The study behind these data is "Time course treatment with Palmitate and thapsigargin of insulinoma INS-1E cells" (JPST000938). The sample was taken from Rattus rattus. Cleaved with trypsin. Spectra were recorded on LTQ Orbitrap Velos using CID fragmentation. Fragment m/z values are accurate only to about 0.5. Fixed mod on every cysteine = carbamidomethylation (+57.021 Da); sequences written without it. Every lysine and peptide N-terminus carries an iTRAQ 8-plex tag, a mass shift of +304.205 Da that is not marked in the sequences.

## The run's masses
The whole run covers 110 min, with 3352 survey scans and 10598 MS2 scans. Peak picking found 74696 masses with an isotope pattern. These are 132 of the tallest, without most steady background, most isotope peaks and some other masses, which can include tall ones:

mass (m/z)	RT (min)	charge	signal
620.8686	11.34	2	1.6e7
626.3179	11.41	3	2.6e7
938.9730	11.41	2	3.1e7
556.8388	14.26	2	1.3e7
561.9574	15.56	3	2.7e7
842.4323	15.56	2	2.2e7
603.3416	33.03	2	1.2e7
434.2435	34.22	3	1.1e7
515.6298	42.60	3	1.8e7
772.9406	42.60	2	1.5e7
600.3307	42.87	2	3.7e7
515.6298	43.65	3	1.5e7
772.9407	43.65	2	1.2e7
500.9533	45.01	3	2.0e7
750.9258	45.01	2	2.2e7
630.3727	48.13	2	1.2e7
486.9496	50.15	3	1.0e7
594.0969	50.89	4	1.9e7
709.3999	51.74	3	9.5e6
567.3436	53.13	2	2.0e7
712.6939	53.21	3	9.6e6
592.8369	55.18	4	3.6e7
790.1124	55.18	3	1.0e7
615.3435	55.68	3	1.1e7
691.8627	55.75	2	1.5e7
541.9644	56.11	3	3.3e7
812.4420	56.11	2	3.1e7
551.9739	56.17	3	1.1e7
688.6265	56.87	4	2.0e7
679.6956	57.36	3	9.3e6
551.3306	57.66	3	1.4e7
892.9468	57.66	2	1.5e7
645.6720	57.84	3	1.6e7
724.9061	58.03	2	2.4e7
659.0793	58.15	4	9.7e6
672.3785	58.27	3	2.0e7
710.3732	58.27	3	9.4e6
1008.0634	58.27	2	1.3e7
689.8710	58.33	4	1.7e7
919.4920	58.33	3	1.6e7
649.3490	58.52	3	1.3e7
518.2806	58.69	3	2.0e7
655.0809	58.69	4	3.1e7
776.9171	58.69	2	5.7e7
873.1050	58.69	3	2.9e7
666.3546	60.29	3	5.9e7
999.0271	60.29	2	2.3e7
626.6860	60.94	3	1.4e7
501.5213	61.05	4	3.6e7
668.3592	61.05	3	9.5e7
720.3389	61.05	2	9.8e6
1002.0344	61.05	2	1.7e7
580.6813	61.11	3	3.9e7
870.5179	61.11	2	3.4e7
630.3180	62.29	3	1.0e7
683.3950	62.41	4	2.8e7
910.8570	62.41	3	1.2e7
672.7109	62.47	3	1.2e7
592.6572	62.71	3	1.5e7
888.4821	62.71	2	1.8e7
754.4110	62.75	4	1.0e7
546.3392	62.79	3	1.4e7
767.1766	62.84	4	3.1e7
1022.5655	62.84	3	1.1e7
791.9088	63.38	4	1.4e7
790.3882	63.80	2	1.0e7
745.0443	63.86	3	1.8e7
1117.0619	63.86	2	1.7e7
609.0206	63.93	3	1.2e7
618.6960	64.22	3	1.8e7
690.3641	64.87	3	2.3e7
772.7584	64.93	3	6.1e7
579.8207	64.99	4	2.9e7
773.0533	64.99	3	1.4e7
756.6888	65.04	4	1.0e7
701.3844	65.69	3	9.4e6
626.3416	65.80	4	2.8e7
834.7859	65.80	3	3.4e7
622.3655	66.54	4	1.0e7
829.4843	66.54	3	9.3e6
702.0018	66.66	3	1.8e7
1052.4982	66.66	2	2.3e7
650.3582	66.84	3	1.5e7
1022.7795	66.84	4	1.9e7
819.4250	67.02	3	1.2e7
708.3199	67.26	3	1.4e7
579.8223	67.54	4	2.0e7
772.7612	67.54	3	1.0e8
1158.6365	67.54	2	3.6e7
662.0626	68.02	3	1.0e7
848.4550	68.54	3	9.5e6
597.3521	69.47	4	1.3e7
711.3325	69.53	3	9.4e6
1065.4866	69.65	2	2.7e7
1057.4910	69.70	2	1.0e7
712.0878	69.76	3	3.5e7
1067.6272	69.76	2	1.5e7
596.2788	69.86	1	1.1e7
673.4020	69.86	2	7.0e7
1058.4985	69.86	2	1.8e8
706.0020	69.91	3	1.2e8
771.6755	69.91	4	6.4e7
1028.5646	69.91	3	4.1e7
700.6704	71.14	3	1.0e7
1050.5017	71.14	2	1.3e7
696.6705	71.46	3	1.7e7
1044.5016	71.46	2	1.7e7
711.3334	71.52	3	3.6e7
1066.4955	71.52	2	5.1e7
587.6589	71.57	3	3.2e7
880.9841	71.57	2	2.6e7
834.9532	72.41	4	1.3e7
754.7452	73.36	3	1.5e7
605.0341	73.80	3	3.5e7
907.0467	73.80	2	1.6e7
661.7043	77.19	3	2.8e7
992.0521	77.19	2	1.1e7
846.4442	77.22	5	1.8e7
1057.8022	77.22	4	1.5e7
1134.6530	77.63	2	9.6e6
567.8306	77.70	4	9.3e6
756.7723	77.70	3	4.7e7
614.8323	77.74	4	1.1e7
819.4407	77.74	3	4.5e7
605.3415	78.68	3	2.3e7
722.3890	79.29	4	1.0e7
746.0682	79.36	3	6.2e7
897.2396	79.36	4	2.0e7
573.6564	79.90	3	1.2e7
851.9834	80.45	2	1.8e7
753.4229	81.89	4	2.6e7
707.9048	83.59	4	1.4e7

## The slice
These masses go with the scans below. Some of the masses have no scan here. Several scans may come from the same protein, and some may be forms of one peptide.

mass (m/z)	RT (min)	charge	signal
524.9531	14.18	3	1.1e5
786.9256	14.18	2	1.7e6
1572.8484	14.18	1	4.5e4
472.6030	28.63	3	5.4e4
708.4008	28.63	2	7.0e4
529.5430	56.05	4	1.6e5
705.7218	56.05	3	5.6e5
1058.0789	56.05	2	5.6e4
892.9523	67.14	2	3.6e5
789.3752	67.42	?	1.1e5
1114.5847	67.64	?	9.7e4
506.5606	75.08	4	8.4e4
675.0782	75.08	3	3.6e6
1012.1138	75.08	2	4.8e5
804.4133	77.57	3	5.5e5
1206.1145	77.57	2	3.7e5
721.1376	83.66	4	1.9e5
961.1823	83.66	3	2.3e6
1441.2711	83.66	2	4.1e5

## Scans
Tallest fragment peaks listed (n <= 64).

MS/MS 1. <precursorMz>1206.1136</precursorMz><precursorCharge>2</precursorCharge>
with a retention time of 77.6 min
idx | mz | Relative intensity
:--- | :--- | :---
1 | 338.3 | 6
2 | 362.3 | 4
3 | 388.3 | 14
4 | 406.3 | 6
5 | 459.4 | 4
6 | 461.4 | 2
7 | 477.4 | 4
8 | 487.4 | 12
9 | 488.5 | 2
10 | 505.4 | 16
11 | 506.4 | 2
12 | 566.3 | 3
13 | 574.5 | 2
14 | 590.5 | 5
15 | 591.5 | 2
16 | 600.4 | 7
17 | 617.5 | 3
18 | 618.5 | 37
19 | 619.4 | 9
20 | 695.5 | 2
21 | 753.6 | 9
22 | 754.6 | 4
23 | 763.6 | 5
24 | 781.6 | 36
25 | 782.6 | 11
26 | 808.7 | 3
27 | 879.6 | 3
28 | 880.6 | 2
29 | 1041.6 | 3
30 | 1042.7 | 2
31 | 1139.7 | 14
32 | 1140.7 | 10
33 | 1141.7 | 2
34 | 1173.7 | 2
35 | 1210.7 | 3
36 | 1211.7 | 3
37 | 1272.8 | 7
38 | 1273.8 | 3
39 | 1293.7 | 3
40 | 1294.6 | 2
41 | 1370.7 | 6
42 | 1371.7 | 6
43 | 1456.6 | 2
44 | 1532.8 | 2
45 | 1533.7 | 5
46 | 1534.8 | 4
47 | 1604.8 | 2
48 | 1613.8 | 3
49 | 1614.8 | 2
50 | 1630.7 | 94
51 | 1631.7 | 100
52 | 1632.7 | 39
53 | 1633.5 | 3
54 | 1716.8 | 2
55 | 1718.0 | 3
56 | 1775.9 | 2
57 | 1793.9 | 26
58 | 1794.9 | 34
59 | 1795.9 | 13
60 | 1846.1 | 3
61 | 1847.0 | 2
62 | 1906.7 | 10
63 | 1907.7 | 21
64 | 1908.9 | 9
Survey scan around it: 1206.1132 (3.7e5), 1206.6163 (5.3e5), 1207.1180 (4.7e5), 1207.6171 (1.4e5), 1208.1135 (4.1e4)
Peak identities: 338.3 = y2 +YR, 566.3 = y4 +LD, 695.5 = y5 +E, 879.6 = y7 +AL, 1139.7 = y9 +PY, 1210.7 = y10 +A, 1370.7 = y11 +C, 1533.7 = y12 +Y, 1630.7 = y13 +P, 1793.9 = y14 +Y, 406.3 = b1 +T, 505.4 = b2 +V, 618.5 = b3 +L, 781.6 = b4 +Y, 1041.6 = b6 +PY, 1272.8 = b8 +CA, 1532.8 = b10 +PY, 1846.1 = b13 +ALE, 1613.8 = y13-17, 1775.9 = y14-18, 487.4 = b2-18, 600.4 = b3-18, 763.6 = b4-18, 477.4 = a2, 590.5 = a3, 753.6 = a4, 1173.7 = a7, 488.5 = b2-18 isotope, 506.4 = b2 isotope, 619.4 = b3 isotope, 782.6 = b4 isotope, 880.6 = y7 isotope, 1140.7 = y9 isotope, 1211.7 = y10 isotope, 1273.8 = b8 isotope, 1371.7 = y11 isotope, 1534.8 = y12 isotope, 1614.8 = y13-17 isotope, 1631.7 = y13 isotope, 1794.9 = y14 isotope, 1847.0 = b13 isotope
Putative IDs:
1) TVLYPYCAPYALELDYR (0.99)
Protein: 2',5'-phosphodiesterase 12 (Pde12, Q6AXQ5, Rattus norvegicus)

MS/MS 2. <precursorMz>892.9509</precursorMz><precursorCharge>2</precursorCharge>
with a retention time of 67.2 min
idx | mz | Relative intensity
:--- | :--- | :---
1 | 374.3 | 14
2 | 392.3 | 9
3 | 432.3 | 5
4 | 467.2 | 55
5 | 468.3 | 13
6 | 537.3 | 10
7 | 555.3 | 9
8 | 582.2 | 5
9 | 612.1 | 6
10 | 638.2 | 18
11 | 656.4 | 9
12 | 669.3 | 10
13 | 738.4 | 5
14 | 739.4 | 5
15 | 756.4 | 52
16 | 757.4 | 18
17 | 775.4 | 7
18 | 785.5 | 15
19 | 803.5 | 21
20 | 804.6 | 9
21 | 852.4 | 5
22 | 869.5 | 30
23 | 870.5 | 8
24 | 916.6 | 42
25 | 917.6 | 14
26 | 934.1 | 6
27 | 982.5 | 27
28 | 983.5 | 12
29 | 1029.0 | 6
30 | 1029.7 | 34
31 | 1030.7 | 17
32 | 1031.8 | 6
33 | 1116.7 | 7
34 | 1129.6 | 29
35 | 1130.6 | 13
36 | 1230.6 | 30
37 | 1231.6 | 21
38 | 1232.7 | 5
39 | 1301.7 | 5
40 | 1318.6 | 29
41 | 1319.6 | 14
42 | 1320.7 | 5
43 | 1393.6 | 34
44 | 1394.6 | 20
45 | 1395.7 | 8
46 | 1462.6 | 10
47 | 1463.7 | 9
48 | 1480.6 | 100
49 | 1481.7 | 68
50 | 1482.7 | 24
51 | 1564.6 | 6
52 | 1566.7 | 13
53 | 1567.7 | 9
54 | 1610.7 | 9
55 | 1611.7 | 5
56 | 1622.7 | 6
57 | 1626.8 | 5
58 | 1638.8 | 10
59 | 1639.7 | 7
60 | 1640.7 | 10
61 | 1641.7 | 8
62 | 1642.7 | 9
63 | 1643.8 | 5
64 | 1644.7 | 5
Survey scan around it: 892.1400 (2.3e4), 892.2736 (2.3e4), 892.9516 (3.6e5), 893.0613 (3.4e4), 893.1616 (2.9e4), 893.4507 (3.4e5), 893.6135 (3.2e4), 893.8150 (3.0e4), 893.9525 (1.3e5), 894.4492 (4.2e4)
Peak identities: 467.2 = y3 +YER, 582.2 = y4 +D, 669.3 = y5 +S, 756.4 = y6 +S, 869.5 = y7 +I, 982.5 = y8 +L, 1129.6 = y9 +F, 1230.6 = y10 +T, 1393.6 = y11 +Y, 392.3 = b1 +S, 555.3 = b2 +Y, 656.4 = b3 +T, 803.5 = b4 +F, 916.6 = b5 +L, 1029.7 = b6 +I, 1116.7 = b7 +S, 1318.6 = b9 +SD, 1610.7 = b11 +YE, 738.4 = y6-18, 739.4 = y6-17, 852.4 = y7-17, 537.3 = b2-18, 785.5 = b4-18, 1301.7 = b9-17, 775.4 = a4, 468.3 = y3 isotope, 757.4 = y6 isotope, 804.6 = b4 isotope, 870.5 = y7 isotope, 917.6 = b5 isotope, 983.5 = y8 isotope, 1030.7 = b6 isotope, 1130.6 = y9 isotope, 1231.6 = y10 isotope, 1319.6 = b9 isotope, 1394.6 = y11 isotope, 1611.7 = b11 isotope
Putative IDs:
1) SYTFLISSDYER (0.99)
Protein: Breakpoint cluster region protein (Bcr, F1LXF1, Rattus norvegicus)

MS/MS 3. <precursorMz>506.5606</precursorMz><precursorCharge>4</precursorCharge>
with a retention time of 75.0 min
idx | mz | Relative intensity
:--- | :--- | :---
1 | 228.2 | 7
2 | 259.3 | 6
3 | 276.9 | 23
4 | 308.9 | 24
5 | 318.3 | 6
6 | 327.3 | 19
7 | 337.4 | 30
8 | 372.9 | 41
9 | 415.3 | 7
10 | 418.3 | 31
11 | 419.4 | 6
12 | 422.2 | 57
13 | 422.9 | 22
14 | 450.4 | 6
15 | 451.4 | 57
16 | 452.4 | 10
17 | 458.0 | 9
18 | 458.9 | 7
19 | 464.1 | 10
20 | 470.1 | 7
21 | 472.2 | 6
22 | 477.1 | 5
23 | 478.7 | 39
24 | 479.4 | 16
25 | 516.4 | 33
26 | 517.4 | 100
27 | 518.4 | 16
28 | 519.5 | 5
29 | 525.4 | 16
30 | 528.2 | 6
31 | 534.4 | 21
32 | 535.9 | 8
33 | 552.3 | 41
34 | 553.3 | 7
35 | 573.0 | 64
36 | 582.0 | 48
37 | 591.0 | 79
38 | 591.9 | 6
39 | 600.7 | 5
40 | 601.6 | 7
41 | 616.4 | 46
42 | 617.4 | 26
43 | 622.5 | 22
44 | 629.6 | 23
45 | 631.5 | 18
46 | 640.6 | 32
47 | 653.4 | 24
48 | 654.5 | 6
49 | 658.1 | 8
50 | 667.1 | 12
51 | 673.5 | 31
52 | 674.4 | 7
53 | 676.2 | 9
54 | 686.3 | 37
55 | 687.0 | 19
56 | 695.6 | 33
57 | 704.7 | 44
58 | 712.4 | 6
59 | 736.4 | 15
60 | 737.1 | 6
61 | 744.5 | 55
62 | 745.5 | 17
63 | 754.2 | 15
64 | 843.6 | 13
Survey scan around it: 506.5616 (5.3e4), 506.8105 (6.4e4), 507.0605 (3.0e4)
Peak identities: 451.4 = y1 +K, 552.3 = y2 +T, 276.9 = y2(2+), 653.4 = y3 +T, 327.3 = y3(2+), 591.0 = y8(2+), 640.6 = y9(2+) +V, 676.2 = y10(2+) +A, 704.7 = y11(2+) +G, 754.2 = y12(2+) +V, 418.3 = b1 +L, 517.4 = b2 +V, 616.4 = b3 +V, 308.9 = b3(2+), 673.5 = b4 +G, 337.4 = b4(2+), 744.5 = b5 +A, 843.6 = b6 +V, 478.7 = b7(2+) +I, 629.6 = b10(2+) +DEG, 686.3 = b11(2+) +L, 736.4 = b12(2+) +T, 631.5 = y9-18(2+), 667.1 = y10-18(2+), 534.4 = y7(2+) or y2-18, 419.4 = b1 isotope, 452.4 = y1 isotope, 518.4 = b2 isotope, 553.3 = y2 isotope, 654.5 = y3 isotope, 674.4 = b4 isotope, 745.5 = b5 isotope
Putative IDs:
1) LVVGAVIDEGLTTK (0.99)
Protein: RCG48016, isoform CRA_c (C1h11orf98, A6HZX0, Rattus norvegicus)

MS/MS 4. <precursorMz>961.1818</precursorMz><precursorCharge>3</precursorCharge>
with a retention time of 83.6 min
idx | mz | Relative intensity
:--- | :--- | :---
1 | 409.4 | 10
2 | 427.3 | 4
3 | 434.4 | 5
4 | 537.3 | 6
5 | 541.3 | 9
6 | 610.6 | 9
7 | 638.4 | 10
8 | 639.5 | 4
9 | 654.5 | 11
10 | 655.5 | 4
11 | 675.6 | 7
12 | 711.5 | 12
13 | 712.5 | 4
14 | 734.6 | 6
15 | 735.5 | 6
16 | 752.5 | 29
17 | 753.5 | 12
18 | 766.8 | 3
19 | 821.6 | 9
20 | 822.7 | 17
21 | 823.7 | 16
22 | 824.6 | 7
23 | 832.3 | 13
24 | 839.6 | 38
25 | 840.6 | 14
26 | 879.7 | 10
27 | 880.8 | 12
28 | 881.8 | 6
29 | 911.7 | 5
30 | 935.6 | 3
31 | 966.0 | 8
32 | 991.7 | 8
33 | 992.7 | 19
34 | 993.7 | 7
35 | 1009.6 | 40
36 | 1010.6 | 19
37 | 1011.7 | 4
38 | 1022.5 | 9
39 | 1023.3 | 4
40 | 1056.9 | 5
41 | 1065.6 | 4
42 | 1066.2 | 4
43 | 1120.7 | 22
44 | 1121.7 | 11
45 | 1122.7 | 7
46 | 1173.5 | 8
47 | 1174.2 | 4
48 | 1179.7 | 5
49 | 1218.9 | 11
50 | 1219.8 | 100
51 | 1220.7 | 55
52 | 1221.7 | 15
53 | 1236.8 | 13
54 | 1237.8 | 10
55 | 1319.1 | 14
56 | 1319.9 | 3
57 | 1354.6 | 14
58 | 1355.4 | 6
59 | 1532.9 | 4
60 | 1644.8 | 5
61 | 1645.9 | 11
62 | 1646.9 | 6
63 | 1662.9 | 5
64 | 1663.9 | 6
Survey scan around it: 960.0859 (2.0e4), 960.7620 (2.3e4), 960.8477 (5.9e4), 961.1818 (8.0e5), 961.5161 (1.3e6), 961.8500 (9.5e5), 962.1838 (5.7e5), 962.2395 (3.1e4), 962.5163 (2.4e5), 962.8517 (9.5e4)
Peak identities: 409.4 = y3 +YAR, 537.3 = y4 +Q, 638.4 = y5 +T, 752.5 = y6 +N, 839.6 = y7 +S, 1009.6 = y9 +GL, 1179.7 = y11 +GL, 1236.8 = y12 +G, 1662.9 = y16, 832.3 = y16(2+), 434.4 = b1 +E, 822.7 = b5, 879.7 = b6 +G, 992.7 = b7 +L, 1120.7 = b8 +Q, 1219.8 = b9 +V, 1532.9 = b12 +PSE, 880.8 = b15(2+) +LGG, 1022.5 = b18(2+) +LGL, 1065.6 = b19(2+) +S, 1319.1 = b23(2+), 1354.6 = b24(2+) +A, 734.6 = y6-18, 821.6 = y7-18, 935.6 = y8-17, 991.7 = y9-18, 1056.9 = b19-18(2+), 610.6 = b9(2+) or y12-17(2+), 1645.9 = y16-17 or b13, 639.5 = y5 isotope, 753.5 = y6 isotope, 840.6 = y7 isotope, 993.7 = b7 isotope, 1010.6 = y9 isotope, 1121.7 = b8 isotope, 1220.7 = b9 isotope, 1237.8 = y12 isotope, 1663.9 = y16 isotope
Putative IDs:
1) ELGAFGLQVPSELGGLGLSNTQYAR (0.99)
Protein: Very long-chain specific acyl-CoA dehydrogenase, mitochondrial (Acadvl, P45953, Rattus norvegicus)

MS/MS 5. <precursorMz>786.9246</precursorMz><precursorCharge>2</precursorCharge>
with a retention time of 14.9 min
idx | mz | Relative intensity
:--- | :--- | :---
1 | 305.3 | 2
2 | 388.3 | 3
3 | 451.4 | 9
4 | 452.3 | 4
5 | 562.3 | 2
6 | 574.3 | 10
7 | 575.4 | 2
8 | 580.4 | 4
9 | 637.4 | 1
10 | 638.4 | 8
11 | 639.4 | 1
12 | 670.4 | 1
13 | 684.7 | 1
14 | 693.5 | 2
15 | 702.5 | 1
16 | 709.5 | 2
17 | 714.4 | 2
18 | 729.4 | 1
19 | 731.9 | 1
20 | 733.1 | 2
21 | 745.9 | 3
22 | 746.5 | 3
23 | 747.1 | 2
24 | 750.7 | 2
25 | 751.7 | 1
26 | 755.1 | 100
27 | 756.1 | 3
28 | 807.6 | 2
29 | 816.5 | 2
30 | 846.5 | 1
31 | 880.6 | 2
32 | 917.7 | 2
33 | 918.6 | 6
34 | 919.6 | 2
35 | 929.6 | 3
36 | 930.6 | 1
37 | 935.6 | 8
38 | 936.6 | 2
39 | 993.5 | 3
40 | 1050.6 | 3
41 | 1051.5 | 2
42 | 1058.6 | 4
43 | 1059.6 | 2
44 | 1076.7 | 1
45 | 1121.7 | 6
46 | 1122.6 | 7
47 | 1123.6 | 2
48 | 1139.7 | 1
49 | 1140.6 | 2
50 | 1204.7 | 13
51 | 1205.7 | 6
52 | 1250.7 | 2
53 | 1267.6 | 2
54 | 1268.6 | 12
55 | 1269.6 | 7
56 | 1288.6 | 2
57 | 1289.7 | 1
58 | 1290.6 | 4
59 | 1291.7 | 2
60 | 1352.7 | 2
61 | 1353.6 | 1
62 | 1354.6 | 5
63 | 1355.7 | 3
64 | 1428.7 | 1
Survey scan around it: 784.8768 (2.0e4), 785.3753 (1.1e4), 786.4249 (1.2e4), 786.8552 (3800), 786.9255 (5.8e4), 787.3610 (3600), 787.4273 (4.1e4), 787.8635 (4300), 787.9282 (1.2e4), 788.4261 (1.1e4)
Peak identities: 451.4 = y1 +K, 580.4 = y2 +E, 693.5 = y3 +L, 935.6 = y5 +QN, 1050.6 = y6 +D, 1121.7 = y7 +A, 452.3 = b1 +M[Oxidation], 638.4 = b3 +AD, 880.6 = b5 +QN, 993.5 = b6 +L, 1122.6 = b7 +E, 917.7 = y5-18, 918.6 = y5-17, 639.4 = b3 isotope, 919.6 = y5-17 isotope, 936.6 = y5 isotope, 1051.5 = y6 isotope, 1123.6 = b7 isotope
Putative IDs:
1) M[Oxidation]ADQNLEK (0.99)
Protein: Vesicle transport protein USE1 (Use1, A0A8I6A1D9, Rattus norvegicus)

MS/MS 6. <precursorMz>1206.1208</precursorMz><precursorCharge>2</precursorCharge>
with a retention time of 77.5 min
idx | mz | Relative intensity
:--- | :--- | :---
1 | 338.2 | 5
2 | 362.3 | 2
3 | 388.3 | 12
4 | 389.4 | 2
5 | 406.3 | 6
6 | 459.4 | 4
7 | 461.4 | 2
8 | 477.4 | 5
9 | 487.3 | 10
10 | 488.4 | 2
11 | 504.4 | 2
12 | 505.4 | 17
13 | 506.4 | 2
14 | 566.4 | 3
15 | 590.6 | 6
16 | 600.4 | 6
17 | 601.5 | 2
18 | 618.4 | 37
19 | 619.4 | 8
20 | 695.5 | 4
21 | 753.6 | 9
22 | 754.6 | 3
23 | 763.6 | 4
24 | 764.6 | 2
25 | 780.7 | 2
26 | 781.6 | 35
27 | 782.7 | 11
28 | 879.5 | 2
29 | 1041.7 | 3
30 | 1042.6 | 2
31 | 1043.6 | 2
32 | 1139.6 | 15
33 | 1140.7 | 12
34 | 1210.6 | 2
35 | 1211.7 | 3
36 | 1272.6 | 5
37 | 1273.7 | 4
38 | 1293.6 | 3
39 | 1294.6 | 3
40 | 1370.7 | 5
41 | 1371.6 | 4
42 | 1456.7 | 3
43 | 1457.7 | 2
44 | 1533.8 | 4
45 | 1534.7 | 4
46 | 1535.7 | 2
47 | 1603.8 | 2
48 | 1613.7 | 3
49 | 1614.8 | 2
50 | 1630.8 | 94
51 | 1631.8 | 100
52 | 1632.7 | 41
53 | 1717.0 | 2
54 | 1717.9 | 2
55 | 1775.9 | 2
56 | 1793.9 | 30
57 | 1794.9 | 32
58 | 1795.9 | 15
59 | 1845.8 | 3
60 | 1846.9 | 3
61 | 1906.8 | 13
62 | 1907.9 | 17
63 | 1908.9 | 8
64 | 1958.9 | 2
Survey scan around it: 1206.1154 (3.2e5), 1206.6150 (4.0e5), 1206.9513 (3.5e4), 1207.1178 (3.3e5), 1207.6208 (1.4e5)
Same precursor as scan 1 and at about the same time. Recurring here: scan 1's y5, y7, y9, y10, y11, y12, y13 and y14.
Peak identities: 338.2 = y2 +YR, 566.4 = y4 +LD, 695.5 = y5 +E, 879.5 = y7 +AL, 1139.6 = y9 +PY, 1210.6 = y10 +A, 1370.7 = y11 +C, 1533.8 = y12 +Y, 1630.8 = y13 +P, 1793.9 = y14 +Y, 1906.8 = y15 +L, 406.3 = b1 +T, 505.4 = b2 +V, 618.4 = b3 +L, 781.6 = b4 +Y, 1041.7 = b6 +PY, 1272.6 = b8 +CA, 1603.8 = b11 +PYA, 1717.0 = b12 +L, 1845.8 = b13 +E, 1613.7 = y13-17, 1775.9 = y14-18, 487.3 = b2-18, 600.4 = b3-18, 763.6 = b4-18, 477.4 = a2, 590.6 = a3, 753.6 = a4, 488.4 = b2-18 isotope, 506.4 = b2 isotope, 601.5 = b3-18 isotope, 619.4 = b3 isotope, 764.6 = b4-18 isotope, 782.7 = b4 isotope, 1140.7 = y9 isotope, 1273.7 = b8 isotope, 1371.6 = y11 isotope, 1534.7 = y12 isotope, 1614.8 = y13-17 isotope, 1631.8 = y13 isotope, 1717.9 = b12 isotope, 1794.9 = y14 isotope, 1846.9 = b13 isotope, 1907.9 = y15 isotope
Putative IDs:
1) TVLYPYCAPYALELDYR (0.90)
Protein: 2',5'-phosphodiesterase 12 (Pde12, Q6AXQ5, Rattus norvegicus)

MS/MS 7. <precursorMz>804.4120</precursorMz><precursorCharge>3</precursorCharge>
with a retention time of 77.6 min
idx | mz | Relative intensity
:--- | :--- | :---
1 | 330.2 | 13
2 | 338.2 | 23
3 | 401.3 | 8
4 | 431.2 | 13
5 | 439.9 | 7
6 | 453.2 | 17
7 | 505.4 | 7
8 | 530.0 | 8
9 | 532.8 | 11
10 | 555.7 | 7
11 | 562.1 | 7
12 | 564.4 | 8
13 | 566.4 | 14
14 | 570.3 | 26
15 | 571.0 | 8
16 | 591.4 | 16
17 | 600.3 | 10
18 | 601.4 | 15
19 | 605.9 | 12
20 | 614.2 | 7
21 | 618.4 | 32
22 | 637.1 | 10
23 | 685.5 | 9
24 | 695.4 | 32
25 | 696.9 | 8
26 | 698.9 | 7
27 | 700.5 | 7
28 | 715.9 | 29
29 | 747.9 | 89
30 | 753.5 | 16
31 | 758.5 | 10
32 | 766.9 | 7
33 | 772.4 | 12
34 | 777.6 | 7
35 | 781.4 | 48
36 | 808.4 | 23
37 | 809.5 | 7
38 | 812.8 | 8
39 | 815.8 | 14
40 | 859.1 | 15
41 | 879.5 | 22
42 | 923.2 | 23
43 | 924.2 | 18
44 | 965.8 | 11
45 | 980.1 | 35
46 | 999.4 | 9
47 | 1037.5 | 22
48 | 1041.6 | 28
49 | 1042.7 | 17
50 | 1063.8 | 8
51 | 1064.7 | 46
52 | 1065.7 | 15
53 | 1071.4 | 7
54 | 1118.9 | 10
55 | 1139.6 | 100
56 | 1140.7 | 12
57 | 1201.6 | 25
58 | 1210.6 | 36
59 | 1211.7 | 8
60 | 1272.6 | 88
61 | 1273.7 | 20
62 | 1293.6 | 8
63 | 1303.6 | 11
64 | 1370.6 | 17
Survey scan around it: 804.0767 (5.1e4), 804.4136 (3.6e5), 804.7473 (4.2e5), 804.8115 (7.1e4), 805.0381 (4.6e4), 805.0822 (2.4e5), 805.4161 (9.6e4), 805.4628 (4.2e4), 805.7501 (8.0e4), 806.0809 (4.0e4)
The same neutral mass as scan 1, in a different charge state and at about the same time. Recurring here: scan 1's b8, y2, y4, y5, y7, y9, y10 and y11.
Peak identities: 338.2 = y2 +YR, 453.2 = y3 +D, 566.4 = y4 +L, 695.4 = y5 +E, 808.4 = y6 +L, 879.5 = y7 +A, 1139.6 = y9 +PY, 570.3 = y9(2+), 1210.6 = y10 +A, 605.9 = y10(2+), 1370.6 = y11 +C, 815.8 = y13(2+) +PY, 505.4 = b2 +TV, 618.4 = b3 +L, 781.4 = b4 +Y, 439.9 = b5(2+) +P, 1041.6 = b6 +Y, 1201.6 = b7 +C, 1272.6 = b8 +A, 637.1 = b8(2+), 685.5 = b9(2+) +P, 766.9 = b10(2+) +Y, 859.1 = b12(2+) +AL, 980.1 = b14(2+) +EL, 1037.5 = b15(2+) +D, 600.3 = b3-18, 601.4 = b7(2+) or b3-17, 809.5 = y6 isotope, 1042.7 = b6 isotope, 1140.7 = y9 isotope, 1211.7 = y10 isotope, 1273.7 = b8 isotope
Putative IDs:
1) TVLYPYCAPYALELDYR (0.99)
Protein: 2',5'-phosphodiesterase 12 (Pde12, Q6AXQ5, Rattus norvegicus)

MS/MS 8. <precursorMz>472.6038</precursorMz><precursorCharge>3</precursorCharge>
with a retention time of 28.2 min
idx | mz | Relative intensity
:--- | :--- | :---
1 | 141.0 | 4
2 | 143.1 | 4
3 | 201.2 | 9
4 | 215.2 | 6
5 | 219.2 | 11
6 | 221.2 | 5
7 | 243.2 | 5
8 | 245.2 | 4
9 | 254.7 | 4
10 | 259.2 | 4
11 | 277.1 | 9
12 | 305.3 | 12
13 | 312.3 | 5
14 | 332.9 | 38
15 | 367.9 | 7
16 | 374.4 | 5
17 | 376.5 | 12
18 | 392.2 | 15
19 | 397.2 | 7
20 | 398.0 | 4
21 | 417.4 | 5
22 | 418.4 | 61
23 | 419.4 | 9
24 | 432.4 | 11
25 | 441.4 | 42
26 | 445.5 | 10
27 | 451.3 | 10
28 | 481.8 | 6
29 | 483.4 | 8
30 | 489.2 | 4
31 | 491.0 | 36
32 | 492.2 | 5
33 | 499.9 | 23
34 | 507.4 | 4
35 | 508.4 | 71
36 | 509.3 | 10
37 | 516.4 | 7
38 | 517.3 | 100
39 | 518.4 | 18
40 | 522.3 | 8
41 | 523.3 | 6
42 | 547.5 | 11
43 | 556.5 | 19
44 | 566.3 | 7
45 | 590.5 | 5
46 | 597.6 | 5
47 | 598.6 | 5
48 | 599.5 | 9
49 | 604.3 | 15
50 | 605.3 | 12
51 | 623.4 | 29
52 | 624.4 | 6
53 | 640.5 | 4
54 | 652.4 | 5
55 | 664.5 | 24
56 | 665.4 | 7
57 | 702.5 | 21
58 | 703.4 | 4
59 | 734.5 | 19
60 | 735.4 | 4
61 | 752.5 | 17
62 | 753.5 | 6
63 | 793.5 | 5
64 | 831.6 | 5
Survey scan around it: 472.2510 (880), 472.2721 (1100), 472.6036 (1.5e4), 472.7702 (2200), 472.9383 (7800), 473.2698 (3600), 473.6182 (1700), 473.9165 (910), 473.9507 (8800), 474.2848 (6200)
Peak identities: 451.3 = y1 +K, 508.4 = y2 +G, 254.7 = y2(2+), 623.4 = y3 +D, 752.5 = y4 +E, 499.9 = y6(2+) +VM[Oxidation], 418.4 = b1 +L, 517.3 = b2 +V, 664.5 = b3 +M[Oxidation], 332.9 = b3(2+), 793.5 = b4 +E, 397.2 = b4(2+), 483.4 = b6(2+) +DG, 734.5 = y4-18, 441.4 = y5-18(2+), 491.0 = y6-18(2+), 419.4 = b1 isotope, 509.3 = y2 isotope, 518.4 = b2 isotope, 624.4 = y3 isotope, 665.4 = b3 isotope, 753.5 = y4 isotope
Putative IDs:
1) LVM[Oxidation]EDGK (0.99)
Protein: Glutamine--tRNA ligase (Qars1, Q66H61, Rattus norvegicus)

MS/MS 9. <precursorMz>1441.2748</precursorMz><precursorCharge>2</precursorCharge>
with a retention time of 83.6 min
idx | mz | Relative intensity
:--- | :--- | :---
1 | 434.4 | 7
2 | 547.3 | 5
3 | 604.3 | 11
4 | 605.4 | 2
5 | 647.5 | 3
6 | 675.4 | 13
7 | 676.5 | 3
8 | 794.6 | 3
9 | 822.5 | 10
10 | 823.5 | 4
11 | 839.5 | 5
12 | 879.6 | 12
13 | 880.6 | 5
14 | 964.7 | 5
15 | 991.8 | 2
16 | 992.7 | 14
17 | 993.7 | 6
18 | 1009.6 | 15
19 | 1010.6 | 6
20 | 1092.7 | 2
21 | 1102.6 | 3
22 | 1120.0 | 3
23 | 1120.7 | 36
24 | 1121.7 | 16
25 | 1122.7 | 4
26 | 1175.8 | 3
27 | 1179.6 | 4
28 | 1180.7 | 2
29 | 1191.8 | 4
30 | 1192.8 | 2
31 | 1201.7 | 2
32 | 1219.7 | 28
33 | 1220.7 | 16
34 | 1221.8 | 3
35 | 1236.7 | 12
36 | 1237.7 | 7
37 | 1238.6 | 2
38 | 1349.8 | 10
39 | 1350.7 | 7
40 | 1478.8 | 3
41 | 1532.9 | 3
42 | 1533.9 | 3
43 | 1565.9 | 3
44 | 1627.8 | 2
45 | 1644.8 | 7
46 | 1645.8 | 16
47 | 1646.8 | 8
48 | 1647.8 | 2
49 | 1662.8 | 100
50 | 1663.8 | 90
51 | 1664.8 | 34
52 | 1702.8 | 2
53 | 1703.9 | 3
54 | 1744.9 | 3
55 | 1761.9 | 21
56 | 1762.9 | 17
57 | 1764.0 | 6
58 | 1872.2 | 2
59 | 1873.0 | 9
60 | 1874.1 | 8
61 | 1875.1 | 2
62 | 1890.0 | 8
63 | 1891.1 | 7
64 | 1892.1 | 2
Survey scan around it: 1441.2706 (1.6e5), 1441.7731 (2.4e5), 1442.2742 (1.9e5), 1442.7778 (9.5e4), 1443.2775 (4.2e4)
Same neutral mass as scan 4, in a different charge state and at about the same time. Shared peaks include scan 4's b8, b9, b12, y7, y9, y11, y12 and y16.
Peak identities: 839.5 = y7, 1009.6 = y9 +GL, 1122.7 = y10 +L, 1179.6 = y11 +G, 1236.7 = y12 +G, 1349.8 = y13 +L, 1478.8 = y14 +E, 1565.9 = y15 +S, 1662.8 = y16 +P, 1761.9 = y17 +V, 1890.0 = y18 +Q, 434.4 = b1 +E, 547.3 = b2 +L, 604.3 = b3 +G, 675.4 = b4 +A, 822.5 = b5 +F, 879.6 = b6 +G, 992.7 = b7 +L, 1120.7 = b8 +Q, 1219.7 = b9 +V, 1532.9 = b12 +PSE, 1702.8 = b14 +LG, 1873.0 = b16 +GL, 1644.8 = y16-18, 1744.9 = y17-17, 1102.6 = b8-18, 1201.7 = b9-18, 1627.8 = b13-18, 647.5 = a4, 794.6 = a5, 964.7 = a7, 1092.7 = a8, 1191.8 = a9, 1645.8 = y16-17 or b13, 605.4 = b3 isotope, 676.5 = b4 isotope, 823.5 = b5 isotope, 880.6 = b6 isotope, 993.7 = b7 isotope, 1010.6 = y9 isotope, 1121.7 = b8 isotope, 1180.7 = y11 isotope, 1220.7 = b9 isotope, 1237.7 = y12 isotope, 1350.7 = y13 isotope, 1663.8 = y16 isotope, 1703.9 = b14 isotope, 1762.9 = y17 isotope, 1874.1 = b16 isotope, 1891.1 = y18 isotope
Putative IDs:
1) ELGAFGLQVPSELGGLGLSNTQYAR (0.99)
Protein: Very long-chain specific acyl-CoA dehydrogenase, mitochondrial (Acadvl, P45953, Rattus norvegicus)

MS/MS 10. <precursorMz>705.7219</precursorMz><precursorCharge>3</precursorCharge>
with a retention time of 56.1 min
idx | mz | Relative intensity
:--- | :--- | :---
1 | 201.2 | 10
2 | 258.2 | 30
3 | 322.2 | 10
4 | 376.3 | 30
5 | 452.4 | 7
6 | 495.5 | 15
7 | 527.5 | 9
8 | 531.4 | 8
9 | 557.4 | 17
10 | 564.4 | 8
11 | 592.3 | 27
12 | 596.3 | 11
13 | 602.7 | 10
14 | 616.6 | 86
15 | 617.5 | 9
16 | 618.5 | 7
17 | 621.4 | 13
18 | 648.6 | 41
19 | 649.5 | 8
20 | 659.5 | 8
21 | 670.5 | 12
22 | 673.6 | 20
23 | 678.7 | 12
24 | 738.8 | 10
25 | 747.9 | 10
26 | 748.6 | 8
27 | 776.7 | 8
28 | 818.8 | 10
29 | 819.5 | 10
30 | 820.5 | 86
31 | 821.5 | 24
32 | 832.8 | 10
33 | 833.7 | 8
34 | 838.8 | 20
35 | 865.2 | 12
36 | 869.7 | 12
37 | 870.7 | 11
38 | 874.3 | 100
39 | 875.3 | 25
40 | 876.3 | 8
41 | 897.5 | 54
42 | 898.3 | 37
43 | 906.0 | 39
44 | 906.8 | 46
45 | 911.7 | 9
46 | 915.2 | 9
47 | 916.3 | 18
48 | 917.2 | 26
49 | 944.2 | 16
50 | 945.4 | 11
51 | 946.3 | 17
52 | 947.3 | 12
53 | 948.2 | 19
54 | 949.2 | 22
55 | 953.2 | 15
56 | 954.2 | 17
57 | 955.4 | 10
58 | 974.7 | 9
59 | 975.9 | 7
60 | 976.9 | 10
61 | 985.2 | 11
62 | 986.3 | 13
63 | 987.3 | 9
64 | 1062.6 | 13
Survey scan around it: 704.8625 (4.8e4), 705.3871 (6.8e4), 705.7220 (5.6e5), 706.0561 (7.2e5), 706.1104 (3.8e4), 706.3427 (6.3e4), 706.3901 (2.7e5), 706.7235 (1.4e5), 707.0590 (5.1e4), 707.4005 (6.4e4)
Peak identities: 322.2 = y2 +M[Oxidation]R, 621.4 = y5 +GLE, 527.5 = y6(2+) +K, 648.6 = y8(2+) +LE, 376.3 = b1 +A, 592.3 = b3 +SE, 820.5 = b5 +LD, 1062.6 = b7 +LE, 747.9 = b8(2+) +K, 776.7 = b9(2+) +G, 897.5 = b11(2+) +LE, 821.5 = b5 isotope
Putative IDs:
1) ASELDLEKGLEM[Oxidation]R (0.99)
Protein: Breakpoint cluster region protein (Bcr, F1LXF1, Rattus norvegicus)

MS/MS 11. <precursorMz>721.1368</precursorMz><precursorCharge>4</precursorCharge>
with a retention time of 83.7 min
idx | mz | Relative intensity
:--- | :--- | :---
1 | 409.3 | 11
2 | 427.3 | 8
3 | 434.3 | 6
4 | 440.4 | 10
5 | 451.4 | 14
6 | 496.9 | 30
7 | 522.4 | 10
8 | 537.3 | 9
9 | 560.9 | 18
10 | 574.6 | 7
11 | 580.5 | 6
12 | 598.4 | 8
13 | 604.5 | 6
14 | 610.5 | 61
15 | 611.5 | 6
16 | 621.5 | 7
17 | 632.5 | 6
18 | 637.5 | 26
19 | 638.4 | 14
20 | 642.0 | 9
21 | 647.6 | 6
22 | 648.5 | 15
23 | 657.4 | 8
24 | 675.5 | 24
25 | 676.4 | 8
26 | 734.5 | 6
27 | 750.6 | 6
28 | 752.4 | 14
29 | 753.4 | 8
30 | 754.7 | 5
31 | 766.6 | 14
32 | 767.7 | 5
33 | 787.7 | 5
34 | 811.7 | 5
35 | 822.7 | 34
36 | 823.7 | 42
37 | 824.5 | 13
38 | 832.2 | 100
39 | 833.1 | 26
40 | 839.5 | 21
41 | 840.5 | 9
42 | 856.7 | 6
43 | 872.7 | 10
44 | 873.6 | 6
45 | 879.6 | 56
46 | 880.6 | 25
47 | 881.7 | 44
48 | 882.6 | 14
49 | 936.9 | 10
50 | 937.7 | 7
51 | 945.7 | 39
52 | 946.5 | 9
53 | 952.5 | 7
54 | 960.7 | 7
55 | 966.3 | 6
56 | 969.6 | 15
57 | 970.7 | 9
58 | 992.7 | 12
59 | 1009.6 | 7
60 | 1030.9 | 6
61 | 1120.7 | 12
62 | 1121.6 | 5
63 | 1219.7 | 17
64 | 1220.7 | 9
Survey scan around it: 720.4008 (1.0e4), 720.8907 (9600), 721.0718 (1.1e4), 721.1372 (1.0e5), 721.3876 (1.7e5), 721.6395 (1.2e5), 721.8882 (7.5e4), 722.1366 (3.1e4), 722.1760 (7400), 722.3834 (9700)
The same neutral mass as scan 4, at another charge and at about the same time. The peaks in common include that scan's b8, y3, y4, y5, y6, y7, y9 and y16(2+).
Peak identities: 409.3 = y3 +YAR, 537.3 = y4 +Q, 638.4 = y5 +T, 752.4 = y6 +N, 839.5 = y7 +S, 952.5 = y8 +L, 1009.6 = y9 +G, 832.2 = y16(2+), 881.7 = y17(2+) +V, 945.7 = y18(2+) +Q, 434.3 = b1 +E, 604.5 = b3 +LG, 879.6 = b6 +AFG, 992.7 = b7 +L, 496.9 = b7(2+), 1120.7 = b8 +Q, 823.7 = b13(2+), 621.5 = y5-17, 734.5 = y6-18, 872.7 = y17-18(2+), 657.4 = b4-18, 610.5 = b9(2+) or y12-17(2+), 675.5 = b4 or y13(2+), 1219.7 = b9 or y12-17, 753.4 = y6 isotope, 840.5 = y7 isotope, 1121.6 = b8 isotope
Putative IDs:
1) ELGAFGLQVPSELGGLGLSNTQYAR (0.99)
Protein: Very long-chain specific acyl-CoA dehydrogenase, mitochondrial (Acadvl, P45953, Rattus norvegicus)

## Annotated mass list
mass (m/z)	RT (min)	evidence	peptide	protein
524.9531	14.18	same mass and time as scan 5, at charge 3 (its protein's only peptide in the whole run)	M[Oxidation]ADQNLEK	Use1 (rests on one peptide)
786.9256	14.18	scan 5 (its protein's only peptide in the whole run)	M[Oxidation]ADQNLEK	Use1 (rests on one peptide)
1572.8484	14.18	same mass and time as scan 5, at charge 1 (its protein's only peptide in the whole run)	M[Oxidation]ADQNLEK	Use1 (rests on one peptide)
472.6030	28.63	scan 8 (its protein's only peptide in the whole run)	LVM[Oxidation]EDGK	Qars1 (rests on one peptide)
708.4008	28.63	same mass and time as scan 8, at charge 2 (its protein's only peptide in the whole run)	LVM[Oxidation]EDGK	Qars1 (rests on one peptide)
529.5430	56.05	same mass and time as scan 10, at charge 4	ASELDLEKGLEM[Oxidation]R	Bcr
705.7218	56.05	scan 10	ASELDLEKGLEM[Oxidation]R	Bcr
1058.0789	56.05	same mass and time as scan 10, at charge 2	ASELDLEKGLEM[Oxidation]R	Bcr
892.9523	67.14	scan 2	SYTFLISSDYER	Bcr
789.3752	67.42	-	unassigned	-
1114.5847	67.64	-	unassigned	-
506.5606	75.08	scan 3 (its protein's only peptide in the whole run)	LVVGAVIDEGLTTK	C1h11orf98 (rests on one peptide)
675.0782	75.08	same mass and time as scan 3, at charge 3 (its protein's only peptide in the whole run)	LVVGAVIDEGLTTK	C1h11orf98 (rests on one peptide)
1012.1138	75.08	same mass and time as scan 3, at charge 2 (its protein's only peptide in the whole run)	LVVGAVIDEGLTTK	C1h11orf98 (rests on one peptide)
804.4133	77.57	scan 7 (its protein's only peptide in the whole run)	TVLYPYCAPYALELDYR	Pde12 (rests on one peptide)
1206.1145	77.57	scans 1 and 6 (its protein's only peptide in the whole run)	TVLYPYCAPYALELDYR	Pde12 (rests on one peptide)
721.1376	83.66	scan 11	ELGAFGLQVPSELGGLGLSNTQYAR	Acadvl
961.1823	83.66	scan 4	ELGAFGLQVPSELGGLGLSNTQYAR	Acadvl
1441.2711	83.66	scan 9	ELGAFGLQVPSELGGLGLSNTQYAR	Acadvl

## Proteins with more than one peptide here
- Scans 2 and 10: 2 peptides of Breakpoint cluster region protein (Bcr, F1LXF1, Rattus norvegicus). These scans cover residues 486-498 and 842-853 of its 1270 residues.